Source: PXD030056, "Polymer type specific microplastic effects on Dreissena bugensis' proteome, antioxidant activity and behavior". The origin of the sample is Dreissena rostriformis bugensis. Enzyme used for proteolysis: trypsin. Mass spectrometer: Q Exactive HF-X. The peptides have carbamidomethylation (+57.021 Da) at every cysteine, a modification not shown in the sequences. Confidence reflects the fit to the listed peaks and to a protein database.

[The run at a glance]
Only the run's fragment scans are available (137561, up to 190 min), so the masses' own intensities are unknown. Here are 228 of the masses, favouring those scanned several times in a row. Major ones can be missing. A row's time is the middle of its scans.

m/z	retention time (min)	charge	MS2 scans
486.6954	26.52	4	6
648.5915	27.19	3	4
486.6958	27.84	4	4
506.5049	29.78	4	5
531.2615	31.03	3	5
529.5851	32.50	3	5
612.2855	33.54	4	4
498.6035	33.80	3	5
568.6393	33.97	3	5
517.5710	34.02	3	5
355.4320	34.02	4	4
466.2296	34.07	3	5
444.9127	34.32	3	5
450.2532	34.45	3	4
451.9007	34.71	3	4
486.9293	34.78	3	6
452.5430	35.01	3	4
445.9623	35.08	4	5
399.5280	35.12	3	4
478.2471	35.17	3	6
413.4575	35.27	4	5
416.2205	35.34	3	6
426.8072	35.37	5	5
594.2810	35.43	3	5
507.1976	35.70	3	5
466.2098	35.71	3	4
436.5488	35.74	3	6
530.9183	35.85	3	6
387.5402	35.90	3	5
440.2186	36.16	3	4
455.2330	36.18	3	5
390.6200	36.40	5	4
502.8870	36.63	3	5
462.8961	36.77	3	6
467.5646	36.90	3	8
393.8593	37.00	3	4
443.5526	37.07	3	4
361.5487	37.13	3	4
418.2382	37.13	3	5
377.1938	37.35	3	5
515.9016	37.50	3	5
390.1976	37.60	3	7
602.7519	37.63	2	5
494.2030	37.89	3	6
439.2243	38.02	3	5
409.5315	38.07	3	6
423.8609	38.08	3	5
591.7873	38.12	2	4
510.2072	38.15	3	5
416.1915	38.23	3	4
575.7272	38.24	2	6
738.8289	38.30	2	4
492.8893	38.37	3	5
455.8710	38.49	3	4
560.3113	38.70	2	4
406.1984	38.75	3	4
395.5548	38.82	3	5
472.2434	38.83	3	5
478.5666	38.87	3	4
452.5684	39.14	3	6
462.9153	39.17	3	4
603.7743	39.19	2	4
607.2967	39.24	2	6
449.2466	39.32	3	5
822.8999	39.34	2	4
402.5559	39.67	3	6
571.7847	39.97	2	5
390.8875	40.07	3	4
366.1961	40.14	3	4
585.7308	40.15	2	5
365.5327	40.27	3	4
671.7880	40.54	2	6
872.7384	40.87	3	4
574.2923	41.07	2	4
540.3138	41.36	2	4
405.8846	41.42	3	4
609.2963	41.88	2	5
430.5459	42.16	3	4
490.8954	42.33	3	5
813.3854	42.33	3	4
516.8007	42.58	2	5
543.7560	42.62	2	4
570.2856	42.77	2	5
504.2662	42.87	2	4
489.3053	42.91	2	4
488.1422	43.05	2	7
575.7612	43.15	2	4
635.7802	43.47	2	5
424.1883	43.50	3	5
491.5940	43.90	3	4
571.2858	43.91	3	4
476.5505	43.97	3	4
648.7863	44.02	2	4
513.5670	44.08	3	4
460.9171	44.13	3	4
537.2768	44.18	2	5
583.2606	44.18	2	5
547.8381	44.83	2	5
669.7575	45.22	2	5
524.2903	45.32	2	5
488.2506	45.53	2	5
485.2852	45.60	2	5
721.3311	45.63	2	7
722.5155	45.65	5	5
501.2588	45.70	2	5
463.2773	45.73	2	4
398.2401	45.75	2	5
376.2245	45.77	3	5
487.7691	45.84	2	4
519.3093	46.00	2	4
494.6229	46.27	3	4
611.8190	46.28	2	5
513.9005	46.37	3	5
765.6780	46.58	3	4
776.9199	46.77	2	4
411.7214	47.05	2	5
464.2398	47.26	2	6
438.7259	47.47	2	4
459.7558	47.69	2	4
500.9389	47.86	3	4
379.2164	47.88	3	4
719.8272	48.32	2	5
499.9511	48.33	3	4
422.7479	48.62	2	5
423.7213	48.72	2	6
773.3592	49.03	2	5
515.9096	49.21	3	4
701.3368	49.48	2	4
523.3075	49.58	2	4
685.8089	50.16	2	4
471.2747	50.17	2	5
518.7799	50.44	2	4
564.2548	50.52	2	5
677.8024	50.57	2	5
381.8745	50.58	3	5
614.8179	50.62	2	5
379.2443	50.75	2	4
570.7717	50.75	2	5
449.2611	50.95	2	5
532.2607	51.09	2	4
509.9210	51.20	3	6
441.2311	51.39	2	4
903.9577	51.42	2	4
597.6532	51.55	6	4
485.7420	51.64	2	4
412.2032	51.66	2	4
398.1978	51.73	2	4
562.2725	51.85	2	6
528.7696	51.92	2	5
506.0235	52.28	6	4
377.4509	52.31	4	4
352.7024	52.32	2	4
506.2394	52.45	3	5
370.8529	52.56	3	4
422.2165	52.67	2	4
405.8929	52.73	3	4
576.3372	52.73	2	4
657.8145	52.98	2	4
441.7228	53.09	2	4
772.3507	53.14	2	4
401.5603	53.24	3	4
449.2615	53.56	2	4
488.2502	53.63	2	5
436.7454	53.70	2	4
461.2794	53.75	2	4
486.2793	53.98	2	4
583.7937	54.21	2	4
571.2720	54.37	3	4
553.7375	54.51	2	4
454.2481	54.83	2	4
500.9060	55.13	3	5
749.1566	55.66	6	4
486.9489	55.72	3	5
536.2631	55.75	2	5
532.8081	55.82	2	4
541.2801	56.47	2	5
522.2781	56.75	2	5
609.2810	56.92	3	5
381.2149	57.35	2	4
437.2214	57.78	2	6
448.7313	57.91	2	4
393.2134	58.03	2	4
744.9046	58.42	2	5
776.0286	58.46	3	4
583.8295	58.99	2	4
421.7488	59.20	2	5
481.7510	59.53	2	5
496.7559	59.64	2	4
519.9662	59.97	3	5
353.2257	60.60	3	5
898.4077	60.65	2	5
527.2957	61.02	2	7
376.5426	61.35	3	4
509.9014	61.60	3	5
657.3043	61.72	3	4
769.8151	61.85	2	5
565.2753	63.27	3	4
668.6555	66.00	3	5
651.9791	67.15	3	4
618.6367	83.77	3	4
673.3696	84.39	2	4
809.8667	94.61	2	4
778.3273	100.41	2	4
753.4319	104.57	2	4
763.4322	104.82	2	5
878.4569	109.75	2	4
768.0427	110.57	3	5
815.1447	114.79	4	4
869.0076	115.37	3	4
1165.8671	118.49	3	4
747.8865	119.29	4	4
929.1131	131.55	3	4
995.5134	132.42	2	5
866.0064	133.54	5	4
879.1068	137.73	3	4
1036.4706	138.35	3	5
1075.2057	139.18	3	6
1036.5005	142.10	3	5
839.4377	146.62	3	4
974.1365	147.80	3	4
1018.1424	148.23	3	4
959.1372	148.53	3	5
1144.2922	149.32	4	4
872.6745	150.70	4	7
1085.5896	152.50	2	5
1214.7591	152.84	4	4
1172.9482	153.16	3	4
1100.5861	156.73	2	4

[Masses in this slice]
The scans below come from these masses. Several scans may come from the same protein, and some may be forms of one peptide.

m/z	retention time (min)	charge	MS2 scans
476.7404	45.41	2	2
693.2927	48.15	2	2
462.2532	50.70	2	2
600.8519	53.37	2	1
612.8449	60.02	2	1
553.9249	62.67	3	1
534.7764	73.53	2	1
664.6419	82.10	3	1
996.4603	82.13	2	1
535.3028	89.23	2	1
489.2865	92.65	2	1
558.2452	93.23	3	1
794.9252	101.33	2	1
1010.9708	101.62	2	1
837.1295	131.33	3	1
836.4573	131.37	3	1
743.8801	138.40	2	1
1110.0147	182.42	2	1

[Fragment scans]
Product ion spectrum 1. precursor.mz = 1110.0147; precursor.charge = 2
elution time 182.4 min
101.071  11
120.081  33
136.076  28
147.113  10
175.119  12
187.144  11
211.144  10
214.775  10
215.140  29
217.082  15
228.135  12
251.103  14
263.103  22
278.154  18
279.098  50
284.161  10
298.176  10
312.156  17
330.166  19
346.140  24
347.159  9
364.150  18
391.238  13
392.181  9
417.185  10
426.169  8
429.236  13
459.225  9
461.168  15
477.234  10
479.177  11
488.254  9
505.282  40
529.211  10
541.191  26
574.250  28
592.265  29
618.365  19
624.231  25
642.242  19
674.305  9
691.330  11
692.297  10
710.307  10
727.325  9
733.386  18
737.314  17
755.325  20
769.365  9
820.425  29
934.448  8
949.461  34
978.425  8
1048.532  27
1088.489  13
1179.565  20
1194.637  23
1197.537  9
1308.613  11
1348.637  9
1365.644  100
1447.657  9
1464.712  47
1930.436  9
Likeliest peptide: YDFDTLVGEMVESDINLMK
Probability: 99%
Source protein: GDP-mannose 4,6-dehydratase (DPMN_070452, A0A9D3Z673, Dreissena polymorpha)
Ion assignments: 147.113 [y1] | 278.154 [y2] | 391.238 [y3] | 505.282 [y4] | 618.365 [y5] | 733.386 [y6] | 820.425 [y7] | 949.461 [y8] | 1048.532 [y9] | 1179.565 [y10] | 1308.613 [y11] | 1365.644 [y12] | 1464.712 [y13] | 279.098 [b2] | 426.169 [b3] | 541.191 [b4] | 642.242 [b5] | 755.325 [b6] | 488.254 [y4-NH3] | 624.231 [b5-H2O] | 737.314 [b6-H2O] | 251.103 [a2] | 187.144 [internal-TL-CO] | 215.140 [internal-TL] | 217.082 [internal-DT] | 228.135 [internal-IN] | 263.103 [internal-DF] | 312.156 [internal-DTL-H2O] | 330.166 [internal-DTL] | 346.140 [internal-FDT-H2O] | 364.150 [internal-FDT] | 429.236 [internal-DTLV] | 477.234 [internal-FDTL] | 479.177 [internal-DFDT] | 120.081 [immonium F] | 136.076 [immonium Y]

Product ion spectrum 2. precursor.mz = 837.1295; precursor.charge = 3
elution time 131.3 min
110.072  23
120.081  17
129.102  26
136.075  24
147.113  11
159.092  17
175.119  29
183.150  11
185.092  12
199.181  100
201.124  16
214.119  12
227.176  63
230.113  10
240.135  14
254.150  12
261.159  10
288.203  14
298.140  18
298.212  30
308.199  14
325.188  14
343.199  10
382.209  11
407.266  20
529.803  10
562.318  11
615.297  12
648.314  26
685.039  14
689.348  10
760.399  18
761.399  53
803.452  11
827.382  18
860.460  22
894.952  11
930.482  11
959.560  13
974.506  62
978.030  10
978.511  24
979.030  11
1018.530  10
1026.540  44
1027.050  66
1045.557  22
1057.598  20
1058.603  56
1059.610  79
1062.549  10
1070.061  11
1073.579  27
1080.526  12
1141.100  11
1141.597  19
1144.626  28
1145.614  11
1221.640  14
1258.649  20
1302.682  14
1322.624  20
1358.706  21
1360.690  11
Likeliest peptide: IIAASPPIVTWHFDGVQLTQSVK picked at isotope +2
Probability: 99%
Source protein: Uncharacterized protein (DPMN_000991, A0A9D4MK40, Dreissena polymorpha)
Ion assignments: 147.113 [y1] | 562.318 [y5] | 803.452 [y7] | 959.560 [y9] | 1221.640 [y11] | 1358.706 [y12] | 978.030 [y17^2] | 1026.540 [y18^2] | 1070.061 [y19^2] | 1141.100 [y21^2] | 227.176 [b2] | 298.212 [b3] | 129.102 [y1-H2O] | 199.181 [a2] | 230.113 [internal-AAS] | 308.199 [internal-PPI] | 325.188 [internal-QLT-H2O] | 343.199 [internal-QLT] | 407.266 [internal-PPIV] | 110.072 [immonium H] | 120.081 [immonium F] | 159.092 [immonium W] | 1027.050 [y18^2+i] | 1141.597 [y21^2+i]

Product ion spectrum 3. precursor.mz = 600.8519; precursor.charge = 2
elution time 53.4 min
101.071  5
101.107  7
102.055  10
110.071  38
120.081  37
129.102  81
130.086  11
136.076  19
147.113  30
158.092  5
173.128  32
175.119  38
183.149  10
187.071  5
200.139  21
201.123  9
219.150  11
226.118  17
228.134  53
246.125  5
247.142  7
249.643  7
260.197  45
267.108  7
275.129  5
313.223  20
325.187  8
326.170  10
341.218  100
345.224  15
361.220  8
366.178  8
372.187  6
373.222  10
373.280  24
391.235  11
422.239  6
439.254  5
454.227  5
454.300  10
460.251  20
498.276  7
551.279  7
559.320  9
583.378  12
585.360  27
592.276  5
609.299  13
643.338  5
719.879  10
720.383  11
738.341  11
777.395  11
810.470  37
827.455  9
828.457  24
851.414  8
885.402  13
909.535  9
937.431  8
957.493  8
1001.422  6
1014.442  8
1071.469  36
Likeliest peptide: KYVPQPVEIK
Probability: 80%
Source protein: Uncharacterized protein (DPMN_000991, A0A9D4MK40, Dreissena polymorpha), if the peptide is right
Ion assignments: 147.113 [y1] | 260.197 [y2] | 585.360 [y5] | 810.470 [y7] | 909.535 [y8] | 391.235 [b3] | 129.102 [y1-H2O] | 130.086 [y1-NH3] | 373.222 [b3-H2O] | 101.107 [a1] | 101.071 [immonium Q] | 102.055 [immonium E] | 136.076 [immonium Y]

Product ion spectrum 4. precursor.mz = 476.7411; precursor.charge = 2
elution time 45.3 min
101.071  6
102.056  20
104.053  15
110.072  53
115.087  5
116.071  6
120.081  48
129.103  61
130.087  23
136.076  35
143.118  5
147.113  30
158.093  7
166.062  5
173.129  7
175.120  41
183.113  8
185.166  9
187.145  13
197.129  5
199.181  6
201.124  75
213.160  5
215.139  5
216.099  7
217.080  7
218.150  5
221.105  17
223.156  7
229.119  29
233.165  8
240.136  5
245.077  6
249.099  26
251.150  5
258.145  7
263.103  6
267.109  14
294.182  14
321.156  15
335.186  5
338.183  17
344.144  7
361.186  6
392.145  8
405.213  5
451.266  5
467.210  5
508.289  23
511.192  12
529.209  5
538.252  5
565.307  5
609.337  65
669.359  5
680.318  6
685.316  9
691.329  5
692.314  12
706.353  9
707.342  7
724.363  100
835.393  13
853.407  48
Likeliest peptide: VEDTGIYR
Probability: 99%
Source protein: Uncharacterized protein (DPMN_000991, A0A9D4MK40, Dreissena polymorpha)
Ion assignments: 175.120 [y1] | 338.183 [y2] | 451.266 [y3] | 508.289 [y4] | 609.337 [y5] | 724.363 [y6] | 853.407 [y7] | 229.119 [b2] | 344.144 [b3] | 158.093 [y1-NH3] | 321.156 [y2-NH3] | 706.353 [y6-H2O] | 707.342 [y6-NH3] | 835.393 [y7-H2O] | 201.124 [a2] | 217.080 [internal-DT] | 245.077 [internal-ED] | 102.056 [immonium E] | 136.076 [immonium Y]

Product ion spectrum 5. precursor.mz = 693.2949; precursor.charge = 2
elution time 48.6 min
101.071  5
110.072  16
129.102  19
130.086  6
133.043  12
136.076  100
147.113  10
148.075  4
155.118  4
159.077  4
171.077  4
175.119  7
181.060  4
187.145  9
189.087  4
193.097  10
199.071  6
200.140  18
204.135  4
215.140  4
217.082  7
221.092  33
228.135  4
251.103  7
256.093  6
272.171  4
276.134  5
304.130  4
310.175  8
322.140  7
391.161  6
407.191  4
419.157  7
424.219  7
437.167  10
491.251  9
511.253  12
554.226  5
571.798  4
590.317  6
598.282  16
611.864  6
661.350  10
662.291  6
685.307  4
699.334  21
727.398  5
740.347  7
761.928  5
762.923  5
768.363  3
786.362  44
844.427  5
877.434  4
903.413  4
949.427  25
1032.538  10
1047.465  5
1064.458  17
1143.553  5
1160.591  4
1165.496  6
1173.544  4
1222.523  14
Likeliest peptide: no confident match

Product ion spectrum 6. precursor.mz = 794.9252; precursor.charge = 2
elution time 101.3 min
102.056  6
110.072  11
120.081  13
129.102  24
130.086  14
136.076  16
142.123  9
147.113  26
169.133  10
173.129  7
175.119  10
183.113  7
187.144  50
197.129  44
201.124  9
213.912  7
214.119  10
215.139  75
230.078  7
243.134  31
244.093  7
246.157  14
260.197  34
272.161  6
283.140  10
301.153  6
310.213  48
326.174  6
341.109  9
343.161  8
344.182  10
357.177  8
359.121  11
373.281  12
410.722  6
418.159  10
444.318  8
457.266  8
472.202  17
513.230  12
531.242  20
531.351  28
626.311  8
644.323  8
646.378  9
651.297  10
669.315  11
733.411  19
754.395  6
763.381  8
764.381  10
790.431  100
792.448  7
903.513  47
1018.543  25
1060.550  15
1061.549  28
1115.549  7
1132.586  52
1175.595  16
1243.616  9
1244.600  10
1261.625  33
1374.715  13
Likeliest peptide: LTLENDLGSDSAIIK
Probability: 99%
Source protein: Uncharacterized protein (DPMN_000991, A0A9D4MK40, Dreissena polymorpha)
Ion assignments: 147.113 [y1] | 260.197 [y2] | 373.281 [y3] | 444.318 [y4] | 531.351 [y5] | 646.378 [y6] | 733.411 [y7] | 790.431 [y8] | 903.513 [y9] | 1018.543 [y10] | 1132.586 [y11] | 1261.625 [y12] | 1374.715 [y13] | 215.139 [b2] | 457.266 [b4] | 129.102 [y1-H2O] | 130.086 [y1-NH3] | 1115.549 [y11-NH3] | 1243.616 [y12-H2O] | 1244.600 [y12-NH3] | 197.129 [b2-H2O] | 310.213 [b3-H2O] | 669.315 [b6-NH3] | 187.144 [a2] | 230.078 [internal-ND] | 243.134 [internal-LE] | 244.093 [internal-EN] | 272.161 [internal-SAI] | 326.174 [internal-TLE-H2O] | 341.109 [internal-END-H2O] | 343.161 [internal-NDL] | 344.182 [internal-TLE] | 357.177 [internal-LEN] | 359.121 [internal-END] | 472.202 [internal-LEND] | 102.056 [immonium E]

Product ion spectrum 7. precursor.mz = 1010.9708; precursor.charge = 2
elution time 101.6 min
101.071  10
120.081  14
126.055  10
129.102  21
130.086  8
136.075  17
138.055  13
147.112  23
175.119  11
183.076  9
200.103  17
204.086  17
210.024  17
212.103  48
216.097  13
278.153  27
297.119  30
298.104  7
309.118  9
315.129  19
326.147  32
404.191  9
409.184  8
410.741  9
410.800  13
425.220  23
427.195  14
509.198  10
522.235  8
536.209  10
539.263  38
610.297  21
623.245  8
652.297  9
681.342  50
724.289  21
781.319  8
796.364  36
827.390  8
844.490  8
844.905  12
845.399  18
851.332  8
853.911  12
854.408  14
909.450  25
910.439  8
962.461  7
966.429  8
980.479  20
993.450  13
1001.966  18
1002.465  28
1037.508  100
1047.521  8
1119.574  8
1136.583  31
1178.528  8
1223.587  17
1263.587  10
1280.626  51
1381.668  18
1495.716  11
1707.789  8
Likeliest peptide: QADPNNTGSVGALDAANFMK
Probability: 99%
Source protein: Epidermal growth factor receptor substrate 15-like 1 (DPMN_091690, A0A9D4L0A7, Dreissena polymorpha)
Ion assignments: 147.112 [y1] | 278.153 [y2] | 425.220 [y3] | 539.263 [y4] | 610.297 [y5] | 681.342 [y6] | 796.364 [y7] | 909.450 [y8] | 980.479 [y9] | 1037.508 [y10] | 1136.583 [y11] | 1280.626 [y13] | 1381.668 [y14] | 1495.716 [y15] | 853.911 [y17^2] | 200.103 [b2] | 315.129 [b3] | 129.102 [y1-H2O] | 130.086 [y1-NH3] | 522.235 [y4-NH3] | 1263.587 [y13-NH3] | 844.905 [y17-H2O^2] | 845.399 [y17-NH3^2] | 183.076 [b2-NH3] | 297.119 [b3-H2O] | 298.104 [b3-NH3] | 509.198 [b5-NH3] | 623.245 [b6-NH3] | 724.289 [b7-NH3] | 781.319 [b8-NH3] | 966.429 [b10-H2O] | 101.071 [a1] | 1001.966 [precursor-H2O^2] | 1002.465 [precursor-NH3^2] | 212.103 [internal-PN] | 216.097 [internal-NT] | 326.147 [internal-PNN] | 404.191 [internal-AANF] | 427.195 [internal-PNNT] | 120.081 [immonium F] | 854.408 [y17^2+i]

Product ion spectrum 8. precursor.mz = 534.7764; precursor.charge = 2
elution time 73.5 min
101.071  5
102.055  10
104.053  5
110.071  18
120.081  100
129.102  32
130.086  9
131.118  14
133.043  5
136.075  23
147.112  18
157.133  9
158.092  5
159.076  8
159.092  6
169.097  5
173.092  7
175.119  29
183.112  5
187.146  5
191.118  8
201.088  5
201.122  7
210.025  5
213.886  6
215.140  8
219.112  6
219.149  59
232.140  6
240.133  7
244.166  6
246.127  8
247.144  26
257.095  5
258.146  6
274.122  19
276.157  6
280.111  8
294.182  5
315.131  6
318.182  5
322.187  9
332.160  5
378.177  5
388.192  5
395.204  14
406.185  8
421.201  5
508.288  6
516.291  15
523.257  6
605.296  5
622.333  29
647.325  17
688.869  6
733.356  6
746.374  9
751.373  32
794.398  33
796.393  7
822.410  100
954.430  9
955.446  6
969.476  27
Likeliest peptide: VFAENLYGR
Probability: 99%
Source protein: Uncharacterized protein (DPMN_000991, A0A9D4MK40, Dreissena polymorpha)
Ion assignments: 175.119 [y1] | 232.140 [y2] | 395.204 [y3] | 508.288 [y4] | 622.333 [y5] | 751.373 [y6] | 822.410 [y7] | 969.476 [y8] | 247.144 [b2] | 318.182 [b3] | 158.092 [y1-NH3] | 378.177 [y3-NH3] | 733.356 [y6-H2O] | 219.149 [a2] | 173.092 [internal-AE-CO] | 191.118 [internal-FA-CO] | 201.088 [internal-AE] | 219.112 [internal-FA] | 315.131 [internal-AEN] | 102.055 [immonium E] | 120.081 [immonium F] | 136.075 [immonium Y]

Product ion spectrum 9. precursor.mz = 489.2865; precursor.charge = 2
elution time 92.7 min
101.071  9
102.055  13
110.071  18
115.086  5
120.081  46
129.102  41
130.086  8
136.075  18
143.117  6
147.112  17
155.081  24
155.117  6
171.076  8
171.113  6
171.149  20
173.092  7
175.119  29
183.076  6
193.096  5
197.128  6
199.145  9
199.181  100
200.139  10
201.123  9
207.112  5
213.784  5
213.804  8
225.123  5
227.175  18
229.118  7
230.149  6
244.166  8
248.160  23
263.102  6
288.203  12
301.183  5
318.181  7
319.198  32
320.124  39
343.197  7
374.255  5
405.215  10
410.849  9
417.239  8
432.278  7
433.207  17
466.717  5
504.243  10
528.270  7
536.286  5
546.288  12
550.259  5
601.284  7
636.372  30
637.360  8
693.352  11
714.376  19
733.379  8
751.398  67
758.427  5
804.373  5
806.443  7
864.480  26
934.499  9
Likeliest peptide: IIDFGLATK
Probability: 99%
Source protein: Uncharacterized protein (DPMN_000991, A0A9D4MK40, Dreissena polymorpha)
Ion assignments: 147.112 [y1] | 248.160 [y2] | 319.198 [y3] | 432.278 [y4] | 636.372 [y6] | 751.398 [y7] | 864.480 [y8] | 227.175 [b2] | 546.288 [b5] | 129.102 [y1-H2O] | 130.086 [y1-NH3] | 230.149 [y2-H2O] | 301.183 [y3-H2O] | 733.379 [y7-H2O] | 199.181 [a2] | 143.117 [internal-GL-CO] | 155.081 [internal-AT-H2O] | 171.113 [internal-GL] | 173.092 [internal-AT] | 201.123 [internal-ID-CO] | 229.118 [internal-ID] | 263.102 [internal-DF] | 318.181 [internal-FGL] | 320.124 [internal-DFG] | 343.197 [internal-GLAT] | 433.207 [internal-IDFG] | 120.081 [immonium F]

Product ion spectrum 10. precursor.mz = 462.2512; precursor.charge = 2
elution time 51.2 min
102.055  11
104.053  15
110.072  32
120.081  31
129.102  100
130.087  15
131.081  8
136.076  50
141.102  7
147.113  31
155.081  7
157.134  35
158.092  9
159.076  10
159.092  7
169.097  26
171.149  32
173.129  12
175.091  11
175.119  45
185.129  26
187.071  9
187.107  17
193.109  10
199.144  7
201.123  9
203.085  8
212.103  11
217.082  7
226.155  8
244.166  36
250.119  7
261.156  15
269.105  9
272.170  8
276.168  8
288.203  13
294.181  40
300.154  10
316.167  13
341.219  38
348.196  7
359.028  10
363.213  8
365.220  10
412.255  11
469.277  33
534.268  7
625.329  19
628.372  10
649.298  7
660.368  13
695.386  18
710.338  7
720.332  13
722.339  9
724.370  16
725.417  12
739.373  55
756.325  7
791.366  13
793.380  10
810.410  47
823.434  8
Likeliest peptide: LANYSSLR
Probability: 85%
Source protein: Uncharacterized protein (DPMN_000991, A0A9D4MK40, Dreissena polymorpha)
Ion assignments: 175.119 [y1] | 288.203 [y2] | 625.329 [y5] | 739.373 [y6] | 810.410 [y7] | 185.129 [b2] | 158.092 [y1-NH3] | 722.339 [y6-NH3] | 793.380 [y7-NH3] | 157.134 [a2] | 136.076 [immonium Y]

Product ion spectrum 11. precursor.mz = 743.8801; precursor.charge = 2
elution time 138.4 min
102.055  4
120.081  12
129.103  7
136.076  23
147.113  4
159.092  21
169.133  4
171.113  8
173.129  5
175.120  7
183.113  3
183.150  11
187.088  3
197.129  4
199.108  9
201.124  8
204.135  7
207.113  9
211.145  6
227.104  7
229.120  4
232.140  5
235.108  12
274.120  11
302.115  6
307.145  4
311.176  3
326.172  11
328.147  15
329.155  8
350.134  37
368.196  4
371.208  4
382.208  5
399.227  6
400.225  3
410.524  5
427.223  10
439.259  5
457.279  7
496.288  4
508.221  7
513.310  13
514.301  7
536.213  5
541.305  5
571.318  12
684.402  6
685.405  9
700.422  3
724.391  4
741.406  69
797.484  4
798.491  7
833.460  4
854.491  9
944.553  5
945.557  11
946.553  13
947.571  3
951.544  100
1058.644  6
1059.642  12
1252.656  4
Likeliest peptide: YADWPLPMPAIGR
Probability: 99%
Source protein: Uncharacterized protein (DPMN_000991, A0A9D4MK40, Dreissena polymorpha)
Ion assignments: 175.120 [y1] | 232.140 [y2] | 513.310 [y5] | 741.406 [y7] | 371.208 [y7^2] | 854.491 [y8] | 951.544 [y9] | 1252.656 [y11] | 235.108 [b2] | 350.134 [b3] | 536.213 [b4] | 496.288 [y5-NH3] | 207.113 [a2] | 508.221 [a4] | 171.113 [internal-IG] | 183.150 [internal-PL-CO] | 211.145 [internal-PL] | 274.120 [internal-DW-CO] | 302.115 [internal-DW] | 136.076 [immonium Y] | 159.092 [immonium W]
Likely interfering peptide: TPEVLFLLGGPGVGK (2+, m/z 742.43): 147.113 [y1] | 199.108 [b2] | 204.135 [y2] | 328.147 [b3] | 457.279 [y5] | 514.301 [y6] | 571.318 [y7] | 684.402 [y8] | 797.484 [y9] | 944.553 [y10]

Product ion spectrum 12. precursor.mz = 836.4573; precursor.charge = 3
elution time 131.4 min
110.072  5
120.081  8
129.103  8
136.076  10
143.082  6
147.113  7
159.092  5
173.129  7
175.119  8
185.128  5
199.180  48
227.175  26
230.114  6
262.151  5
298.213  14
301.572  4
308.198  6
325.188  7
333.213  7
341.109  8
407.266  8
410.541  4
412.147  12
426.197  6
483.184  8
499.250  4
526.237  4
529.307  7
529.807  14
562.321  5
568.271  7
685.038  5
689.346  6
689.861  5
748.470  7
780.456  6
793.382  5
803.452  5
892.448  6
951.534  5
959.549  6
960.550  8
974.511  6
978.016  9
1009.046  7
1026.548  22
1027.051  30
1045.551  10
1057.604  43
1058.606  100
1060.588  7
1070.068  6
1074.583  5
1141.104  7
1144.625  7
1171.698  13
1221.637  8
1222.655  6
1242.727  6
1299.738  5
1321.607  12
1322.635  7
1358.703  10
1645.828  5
Likeliest peptide: IIAASPPIVTWHFDGVQLTQSVK
Probability: 99%
Source protein: Uncharacterized protein (DPMN_000991, A0A9D4MK40, Dreissena polymorpha)
Ion assignments: 147.113 [y1] | 333.213 [y3] | 562.321 [y5] | 803.452 [y7] | 959.549 [y9] | 1074.583 [y10] | 1221.637 [y11] | 1358.703 [y12] | 1645.828 [y14] | 978.016 [y17^2] | 1026.548 [y18^2] | 1070.068 [y19^2] | 1141.104 [y21^2] | 227.175 [b2] | 298.213 [b3] | 129.103 [y1-H2O] | 199.180 [a2] | 230.114 [internal-AAS] | 308.198 [internal-PPI] | 407.266 [internal-PPIV] | 110.072 [immonium H] | 120.081 [immonium F] | 159.092 [immonium W] | 1027.051 [y18^2+i]

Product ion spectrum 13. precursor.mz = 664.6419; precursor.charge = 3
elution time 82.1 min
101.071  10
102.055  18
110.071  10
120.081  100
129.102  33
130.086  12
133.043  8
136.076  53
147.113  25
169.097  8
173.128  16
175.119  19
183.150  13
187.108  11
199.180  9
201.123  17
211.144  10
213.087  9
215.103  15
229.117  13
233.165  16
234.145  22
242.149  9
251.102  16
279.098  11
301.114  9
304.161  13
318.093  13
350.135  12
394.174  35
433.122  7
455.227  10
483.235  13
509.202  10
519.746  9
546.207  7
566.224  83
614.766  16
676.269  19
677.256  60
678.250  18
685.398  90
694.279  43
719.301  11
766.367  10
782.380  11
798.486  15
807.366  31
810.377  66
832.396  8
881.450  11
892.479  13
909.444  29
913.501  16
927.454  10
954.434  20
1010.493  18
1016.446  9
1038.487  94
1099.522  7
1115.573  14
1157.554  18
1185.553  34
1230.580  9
Likeliest peptide: YYRPTEVEFLQGDCSK
Probability: 99%
Source protein: GDP-mannose 4,6-dehydratase (DPMN_070452, A0A9D3Z673, Dreissena polymorpha)
Ion assignments: 147.113 [y1] | 234.145 [y2] | 394.174 [y3] | 509.202 [y4] | 566.224 [y5] | 694.279 [y6] | 807.366 [y7] | 954.434 [y8] | 483.235 [b3] | 810.377 [b6] | 909.444 [b7] | 455.227 [b7^2] | 1038.487 [b8] | 519.746 [b8^2] | 1185.553 [b9] | 129.102 [y1-H2O] | 130.086 [y1-NH3] | 676.269 [y6-H2O] | 677.256 [y6-NH3] | 782.380 [a6] | 881.450 [a7] | 1010.493 [a8] | 1157.554 [a9] | 201.123 [internal-EV-CO] | 229.117 [internal-EV] | 242.149 [internal-LQ] | 301.114 [internal-QGD] | 101.071 [immonium Q] | 102.055 [immonium E] | 120.081 [immonium F] | 133.043 [immonium C(cam)] | 136.076 [immonium Y]

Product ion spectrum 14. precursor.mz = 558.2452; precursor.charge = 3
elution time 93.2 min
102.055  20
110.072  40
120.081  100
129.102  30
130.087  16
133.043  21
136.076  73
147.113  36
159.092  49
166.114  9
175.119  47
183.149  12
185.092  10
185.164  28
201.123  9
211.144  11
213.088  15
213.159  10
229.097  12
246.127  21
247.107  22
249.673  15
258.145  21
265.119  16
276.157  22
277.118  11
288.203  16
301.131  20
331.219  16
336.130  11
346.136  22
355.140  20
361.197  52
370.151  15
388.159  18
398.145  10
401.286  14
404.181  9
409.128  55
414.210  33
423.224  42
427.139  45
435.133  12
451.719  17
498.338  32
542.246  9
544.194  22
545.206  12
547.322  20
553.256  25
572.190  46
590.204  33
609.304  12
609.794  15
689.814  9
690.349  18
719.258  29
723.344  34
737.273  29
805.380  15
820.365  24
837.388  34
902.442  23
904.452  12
Likeliest peptide: EYCIYDAYFDRR picked at isotope +2
Probability: 75%
Source protein: Uncharacterized protein (DPMN_000991, A0A9D4MK40, Dreissena polymorpha), if the peptide is right
Ion assignments: 175.119 [y1] | 331.219 [y2] | 166.114 [y2^2] | 414.210 [y6^2] | 553.256 [y8^2] | 609.794 [y9^2] | 689.814 [y10^2] | 435.133 [b3-H2O] | 102.055 [a1] | 265.119 [a2] | 120.081 [immonium F] | 133.043 [immonium C(cam)] | 136.076 [immonium Y]

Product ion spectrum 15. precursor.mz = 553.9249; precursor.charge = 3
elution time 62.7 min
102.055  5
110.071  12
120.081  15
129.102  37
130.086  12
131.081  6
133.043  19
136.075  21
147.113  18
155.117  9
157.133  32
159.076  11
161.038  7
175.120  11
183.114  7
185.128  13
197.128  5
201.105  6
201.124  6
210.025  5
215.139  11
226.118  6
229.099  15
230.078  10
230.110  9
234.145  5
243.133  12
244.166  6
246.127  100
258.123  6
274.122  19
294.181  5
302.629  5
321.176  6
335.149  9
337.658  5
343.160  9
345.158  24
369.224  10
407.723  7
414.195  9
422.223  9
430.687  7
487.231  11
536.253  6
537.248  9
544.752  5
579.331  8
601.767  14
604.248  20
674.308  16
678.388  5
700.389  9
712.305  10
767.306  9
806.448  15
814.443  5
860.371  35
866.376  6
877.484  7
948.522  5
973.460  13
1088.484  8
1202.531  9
Likeliest peptide: CLAINDLGEHDTSSK
Probability: 99%
Source protein: Uncharacterized protein (DPMN_000991, A0A9D4MK40, Dreissena polymorpha)
Ion assignments: 147.113 [y1] | 234.145 [y2] | 321.176 [y3] | 422.223 [y4] | 537.248 [y5] | 674.308 [y6] | 337.658 [y6^2] | 860.371 [y8] | 430.687 [y8^2] | 973.460 [y9] | 487.231 [y9^2] | 1088.484 [y10] | 544.752 [y10^2] | 1202.531 [y11] | 601.767 [y11^2] | 274.122 [b2] | 345.158 [b3] | 129.102 [y1-H2O] | 130.086 [y1-NH3] | 133.043 [a1] | 246.127 [a2] | 157.133 [internal-LA-CO] | 185.128 [internal-LA] | 230.078 [internal-ND] | 343.160 [internal-IND] | 414.195 [internal-AIND] | 102.055 [immonium E] | 110.071 [immonium H]

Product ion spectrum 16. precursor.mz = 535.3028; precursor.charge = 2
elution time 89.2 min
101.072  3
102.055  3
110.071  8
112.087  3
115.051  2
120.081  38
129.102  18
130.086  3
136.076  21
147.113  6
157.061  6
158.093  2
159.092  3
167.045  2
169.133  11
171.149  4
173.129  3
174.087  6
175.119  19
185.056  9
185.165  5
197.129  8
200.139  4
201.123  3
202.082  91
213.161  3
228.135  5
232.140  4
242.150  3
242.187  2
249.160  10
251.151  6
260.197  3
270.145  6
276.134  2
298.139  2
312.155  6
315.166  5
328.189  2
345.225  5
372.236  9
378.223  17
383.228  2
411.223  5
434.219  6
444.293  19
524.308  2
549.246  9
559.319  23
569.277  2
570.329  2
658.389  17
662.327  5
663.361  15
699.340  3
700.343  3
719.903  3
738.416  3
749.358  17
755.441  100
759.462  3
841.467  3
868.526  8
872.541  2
Likeliest peptide: SNLPVDVLGR
Probability: 99%
Source protein: Epidermal growth factor receptor substrate 15-like 1 (DPMN_091690, A0A9D4L0A7, Dreissena polymorpha)
Ion assignments: 175.119 [y1] | 232.140 [y2] | 345.225 [y3] | 444.293 [y4] | 559.319 [y5] | 658.389 [y6] | 755.441 [y7] | 378.223 [y7^2] | 868.526 [y8] | 202.082 [b2] | 315.166 [b3] | 158.093 [y1-NH3] | 738.416 [y7-NH3] | 185.056 [b2-NH3] | 298.139 [b3-NH3] | 174.087 [a2] | 169.133 [internal-PV-CO] | 185.165 [internal-VL-CO] | 197.129 [internal-PV] | 200.139 [internal-NL-CO] | 213.161 [internal-VL] | 228.135 [internal-NL] | 312.155 [internal-PVD] | 328.189 [internal-DVL] | 411.223 [internal-PVDV] | 524.308 [internal-PVDVL] | 112.087 [immonium R-NH3]

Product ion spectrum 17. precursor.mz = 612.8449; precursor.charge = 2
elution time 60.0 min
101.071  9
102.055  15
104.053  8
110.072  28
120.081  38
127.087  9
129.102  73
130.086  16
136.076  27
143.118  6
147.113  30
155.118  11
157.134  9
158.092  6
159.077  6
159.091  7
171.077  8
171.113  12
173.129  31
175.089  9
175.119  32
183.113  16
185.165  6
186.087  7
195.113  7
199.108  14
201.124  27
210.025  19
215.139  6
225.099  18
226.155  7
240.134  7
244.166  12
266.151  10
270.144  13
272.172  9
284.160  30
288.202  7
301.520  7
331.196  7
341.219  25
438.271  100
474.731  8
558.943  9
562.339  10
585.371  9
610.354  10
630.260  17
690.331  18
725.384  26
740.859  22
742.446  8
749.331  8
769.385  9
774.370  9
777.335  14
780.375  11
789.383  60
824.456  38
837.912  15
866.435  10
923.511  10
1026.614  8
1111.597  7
Likeliest peptide: LSTVVDATPPPK
Probability: 99%
Source protein: Uncharacterized protein (DPMN_000991, A0A9D4MK40, Dreissena polymorpha)
Ion assignments: 147.113 [y1] | 244.166 [y2] | 341.219 [y3] | 438.271 [y4] | 610.354 [y6] | 725.384 [y7] | 824.456 [y8] | 923.511 [y9] | 1111.597 [y11] | 201.124 [b2] | 129.102 [y1-H2O] | 130.086 [y1-NH3] | 226.155 [y2-H2O] | 183.113 [b2-H2O] | 284.160 [b3-H2O] | 173.129 [a2] | 270.144 [internal-ATP]

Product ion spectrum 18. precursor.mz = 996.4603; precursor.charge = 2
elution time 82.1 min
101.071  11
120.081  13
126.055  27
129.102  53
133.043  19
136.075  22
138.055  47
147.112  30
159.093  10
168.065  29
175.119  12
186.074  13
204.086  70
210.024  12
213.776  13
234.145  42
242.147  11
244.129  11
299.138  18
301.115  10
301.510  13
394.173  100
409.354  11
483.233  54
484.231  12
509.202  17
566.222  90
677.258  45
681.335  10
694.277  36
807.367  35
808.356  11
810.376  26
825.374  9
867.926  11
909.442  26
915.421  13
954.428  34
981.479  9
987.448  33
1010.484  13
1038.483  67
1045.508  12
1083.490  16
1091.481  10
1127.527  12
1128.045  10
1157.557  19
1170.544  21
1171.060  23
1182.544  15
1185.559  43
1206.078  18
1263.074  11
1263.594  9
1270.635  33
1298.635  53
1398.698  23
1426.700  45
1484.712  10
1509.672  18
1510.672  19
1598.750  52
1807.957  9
Same neutral mass as scan 13, at another charge and at about the same time. Recurring here: scan 13's y1, y2, y3, y4, y5, y6, y7 and y8.
Likeliest peptide: YYRPTEVEFLQGDCSK
Probability: 99%
Source protein: GDP-mannose 4,6-dehydratase (DPMN_070452, A0A9D3Z673, Dreissena polymorpha)
Ion assignments: 147.112 [y1] | 234.145 [y2] | 394.173 [y3] | 509.202 [y4] | 566.222 [y5] | 694.277 [y6] | 807.367 [y7] | 954.428 [y8] | 1083.490 [y9] | 1182.544 [y10] | 1509.672 [y13] | 483.233 [b3] | 681.335 [b5] | 810.376 [b6] | 909.442 [b7] | 1038.483 [b8] | 1185.559 [b9] | 1298.635 [b10] | 1426.700 [b11] | 1598.750 [b13] | 129.102 [y1-H2O] | 677.258 [y6-NH3] | 299.138 [a2] | 1010.484 [a8] | 1157.557 [a9] | 1270.635 [a10] | 1398.698 [a11] | 987.448 [precursor-H2O^2] | 242.147 [internal-LQ] | 301.115 [internal-QGD] | 101.071 [immonium Q] | 120.081 [immonium F] | 133.043 [immonium C(cam)] | 136.075 [immonium Y] | 1510.672 [y13+i]

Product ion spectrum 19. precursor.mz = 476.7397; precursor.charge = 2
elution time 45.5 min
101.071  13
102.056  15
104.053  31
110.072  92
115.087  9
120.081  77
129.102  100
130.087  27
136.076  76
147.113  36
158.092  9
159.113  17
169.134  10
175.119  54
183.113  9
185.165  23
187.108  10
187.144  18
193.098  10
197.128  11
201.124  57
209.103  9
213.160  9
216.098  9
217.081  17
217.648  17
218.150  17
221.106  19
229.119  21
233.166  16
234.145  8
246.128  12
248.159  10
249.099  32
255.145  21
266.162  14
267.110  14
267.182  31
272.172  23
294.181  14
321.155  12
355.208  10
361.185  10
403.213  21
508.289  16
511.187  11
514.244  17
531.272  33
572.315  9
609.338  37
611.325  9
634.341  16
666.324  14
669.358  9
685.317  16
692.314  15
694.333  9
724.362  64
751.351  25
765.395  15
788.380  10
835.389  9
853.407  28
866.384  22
Same precursor as scan 4 and at about the same time. The peaks in common include scan 4's b2, y1, y4, y5, y6 and y7.
Likeliest peptide: VEDTGIYR
Probability: 99%
Source protein: Uncharacterized protein (DPMN_000991, A0A9D4MK40, Dreissena polymorpha)
Ion assignments: 175.119 [y1] | 508.289 [y4] | 609.338 [y5] | 724.362 [y6] | 853.407 [y7] | 229.119 [b2] | 158.092 [y1-NH3] | 321.155 [y2-NH3] | 835.389 [y7-H2O] | 201.124 [a2] | 102.056 [immonium E] | 136.076 [immonium Y]

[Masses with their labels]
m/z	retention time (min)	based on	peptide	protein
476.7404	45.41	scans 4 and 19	VEDTGIYR	Uncharacterized protein (A0A9D4MK40)
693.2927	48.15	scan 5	unknown	-
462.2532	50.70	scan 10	LANYSSLR	Uncharacterized protein (A0A9D4MK40)
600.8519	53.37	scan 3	KYVPQPVEIK (uncertain)	Uncharacterized protein (A0A9D4MK40), if the peptide is right
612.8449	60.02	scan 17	LSTVVDATPPPK	Uncharacterized protein (A0A9D4MK40)
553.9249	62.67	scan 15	CLAINDLGEHDTSSK	Uncharacterized protein (A0A9D4MK40)
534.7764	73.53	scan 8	VFAENLYGR	Uncharacterized protein (A0A9D4MK40)
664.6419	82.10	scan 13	YYRPTEVEFLQGDCSK	GDP-mannose 4,6-dehydratase (A0A9D3Z673)
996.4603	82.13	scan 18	YYRPTEVEFLQGDCSK	GDP-mannose 4,6-dehydratase (A0A9D3Z673)
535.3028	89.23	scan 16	SNLPVDVLGR	Epidermal growth factor receptor substrate 15-like 1 (A0A9D4L0A7)
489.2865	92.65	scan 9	IIDFGLATK	Uncharacterized protein (A0A9D4MK40)
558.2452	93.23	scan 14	EYCIYDAYFDRR picked at isotope +2 (uncertain)	Uncharacterized protein (A0A9D4MK40), if the peptide is right
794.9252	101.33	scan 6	LTLENDLGSDSAIIK	Uncharacterized protein (A0A9D4MK40)
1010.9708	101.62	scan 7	QADPNNTGSVGALDAANFMK	Epidermal growth factor receptor substrate 15-like 1 (A0A9D4L0A7)
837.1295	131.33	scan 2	IIAASPPIVTWHFDGVQLTQSVK picked at isotope +2	Uncharacterized protein (A0A9D4MK40)
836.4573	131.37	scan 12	IIAASPPIVTWHFDGVQLTQSVK	Uncharacterized protein (A0A9D4MK40)
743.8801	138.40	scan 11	YADWPLPMPAIGR	Uncharacterized protein (A0A9D4MK40)
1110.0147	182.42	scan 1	YDFDTLVGEMVESDINLMK	GDP-mannose 4,6-dehydratase (A0A9D3Z673)

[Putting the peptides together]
- Scans 1, 13 and 18: 2 peptides of GDP-mannose 4,6-dehydratase (DPMN_070452, A0A9D3Z673, Dreissena polymorpha). These scans cover residues 65-80 and 91-109 of its 114 residues.
- Scans 2, 4, 6, 8, 9, 10, 11, 12, 15, 17 and 19: 9 peptides of Uncharacterized protein (DPMN_000991, A0A9D4MK40, Dreissena polymorpha). These scans cover residues 117-131, 210-218, 426-434, 569-589, 633-655, 753-764 and 798-820 of its 1276 residues. Scans 3 and 14 may belong here too.
- Scans 7 and 16: 2 peptides of Epidermal growth factor receptor substrate 15-like 1 (DPMN_091690, A0A9D4L0A7, Dreissena polymorpha). These scans cover residues 24-43 and 155-164 of its 460 residues.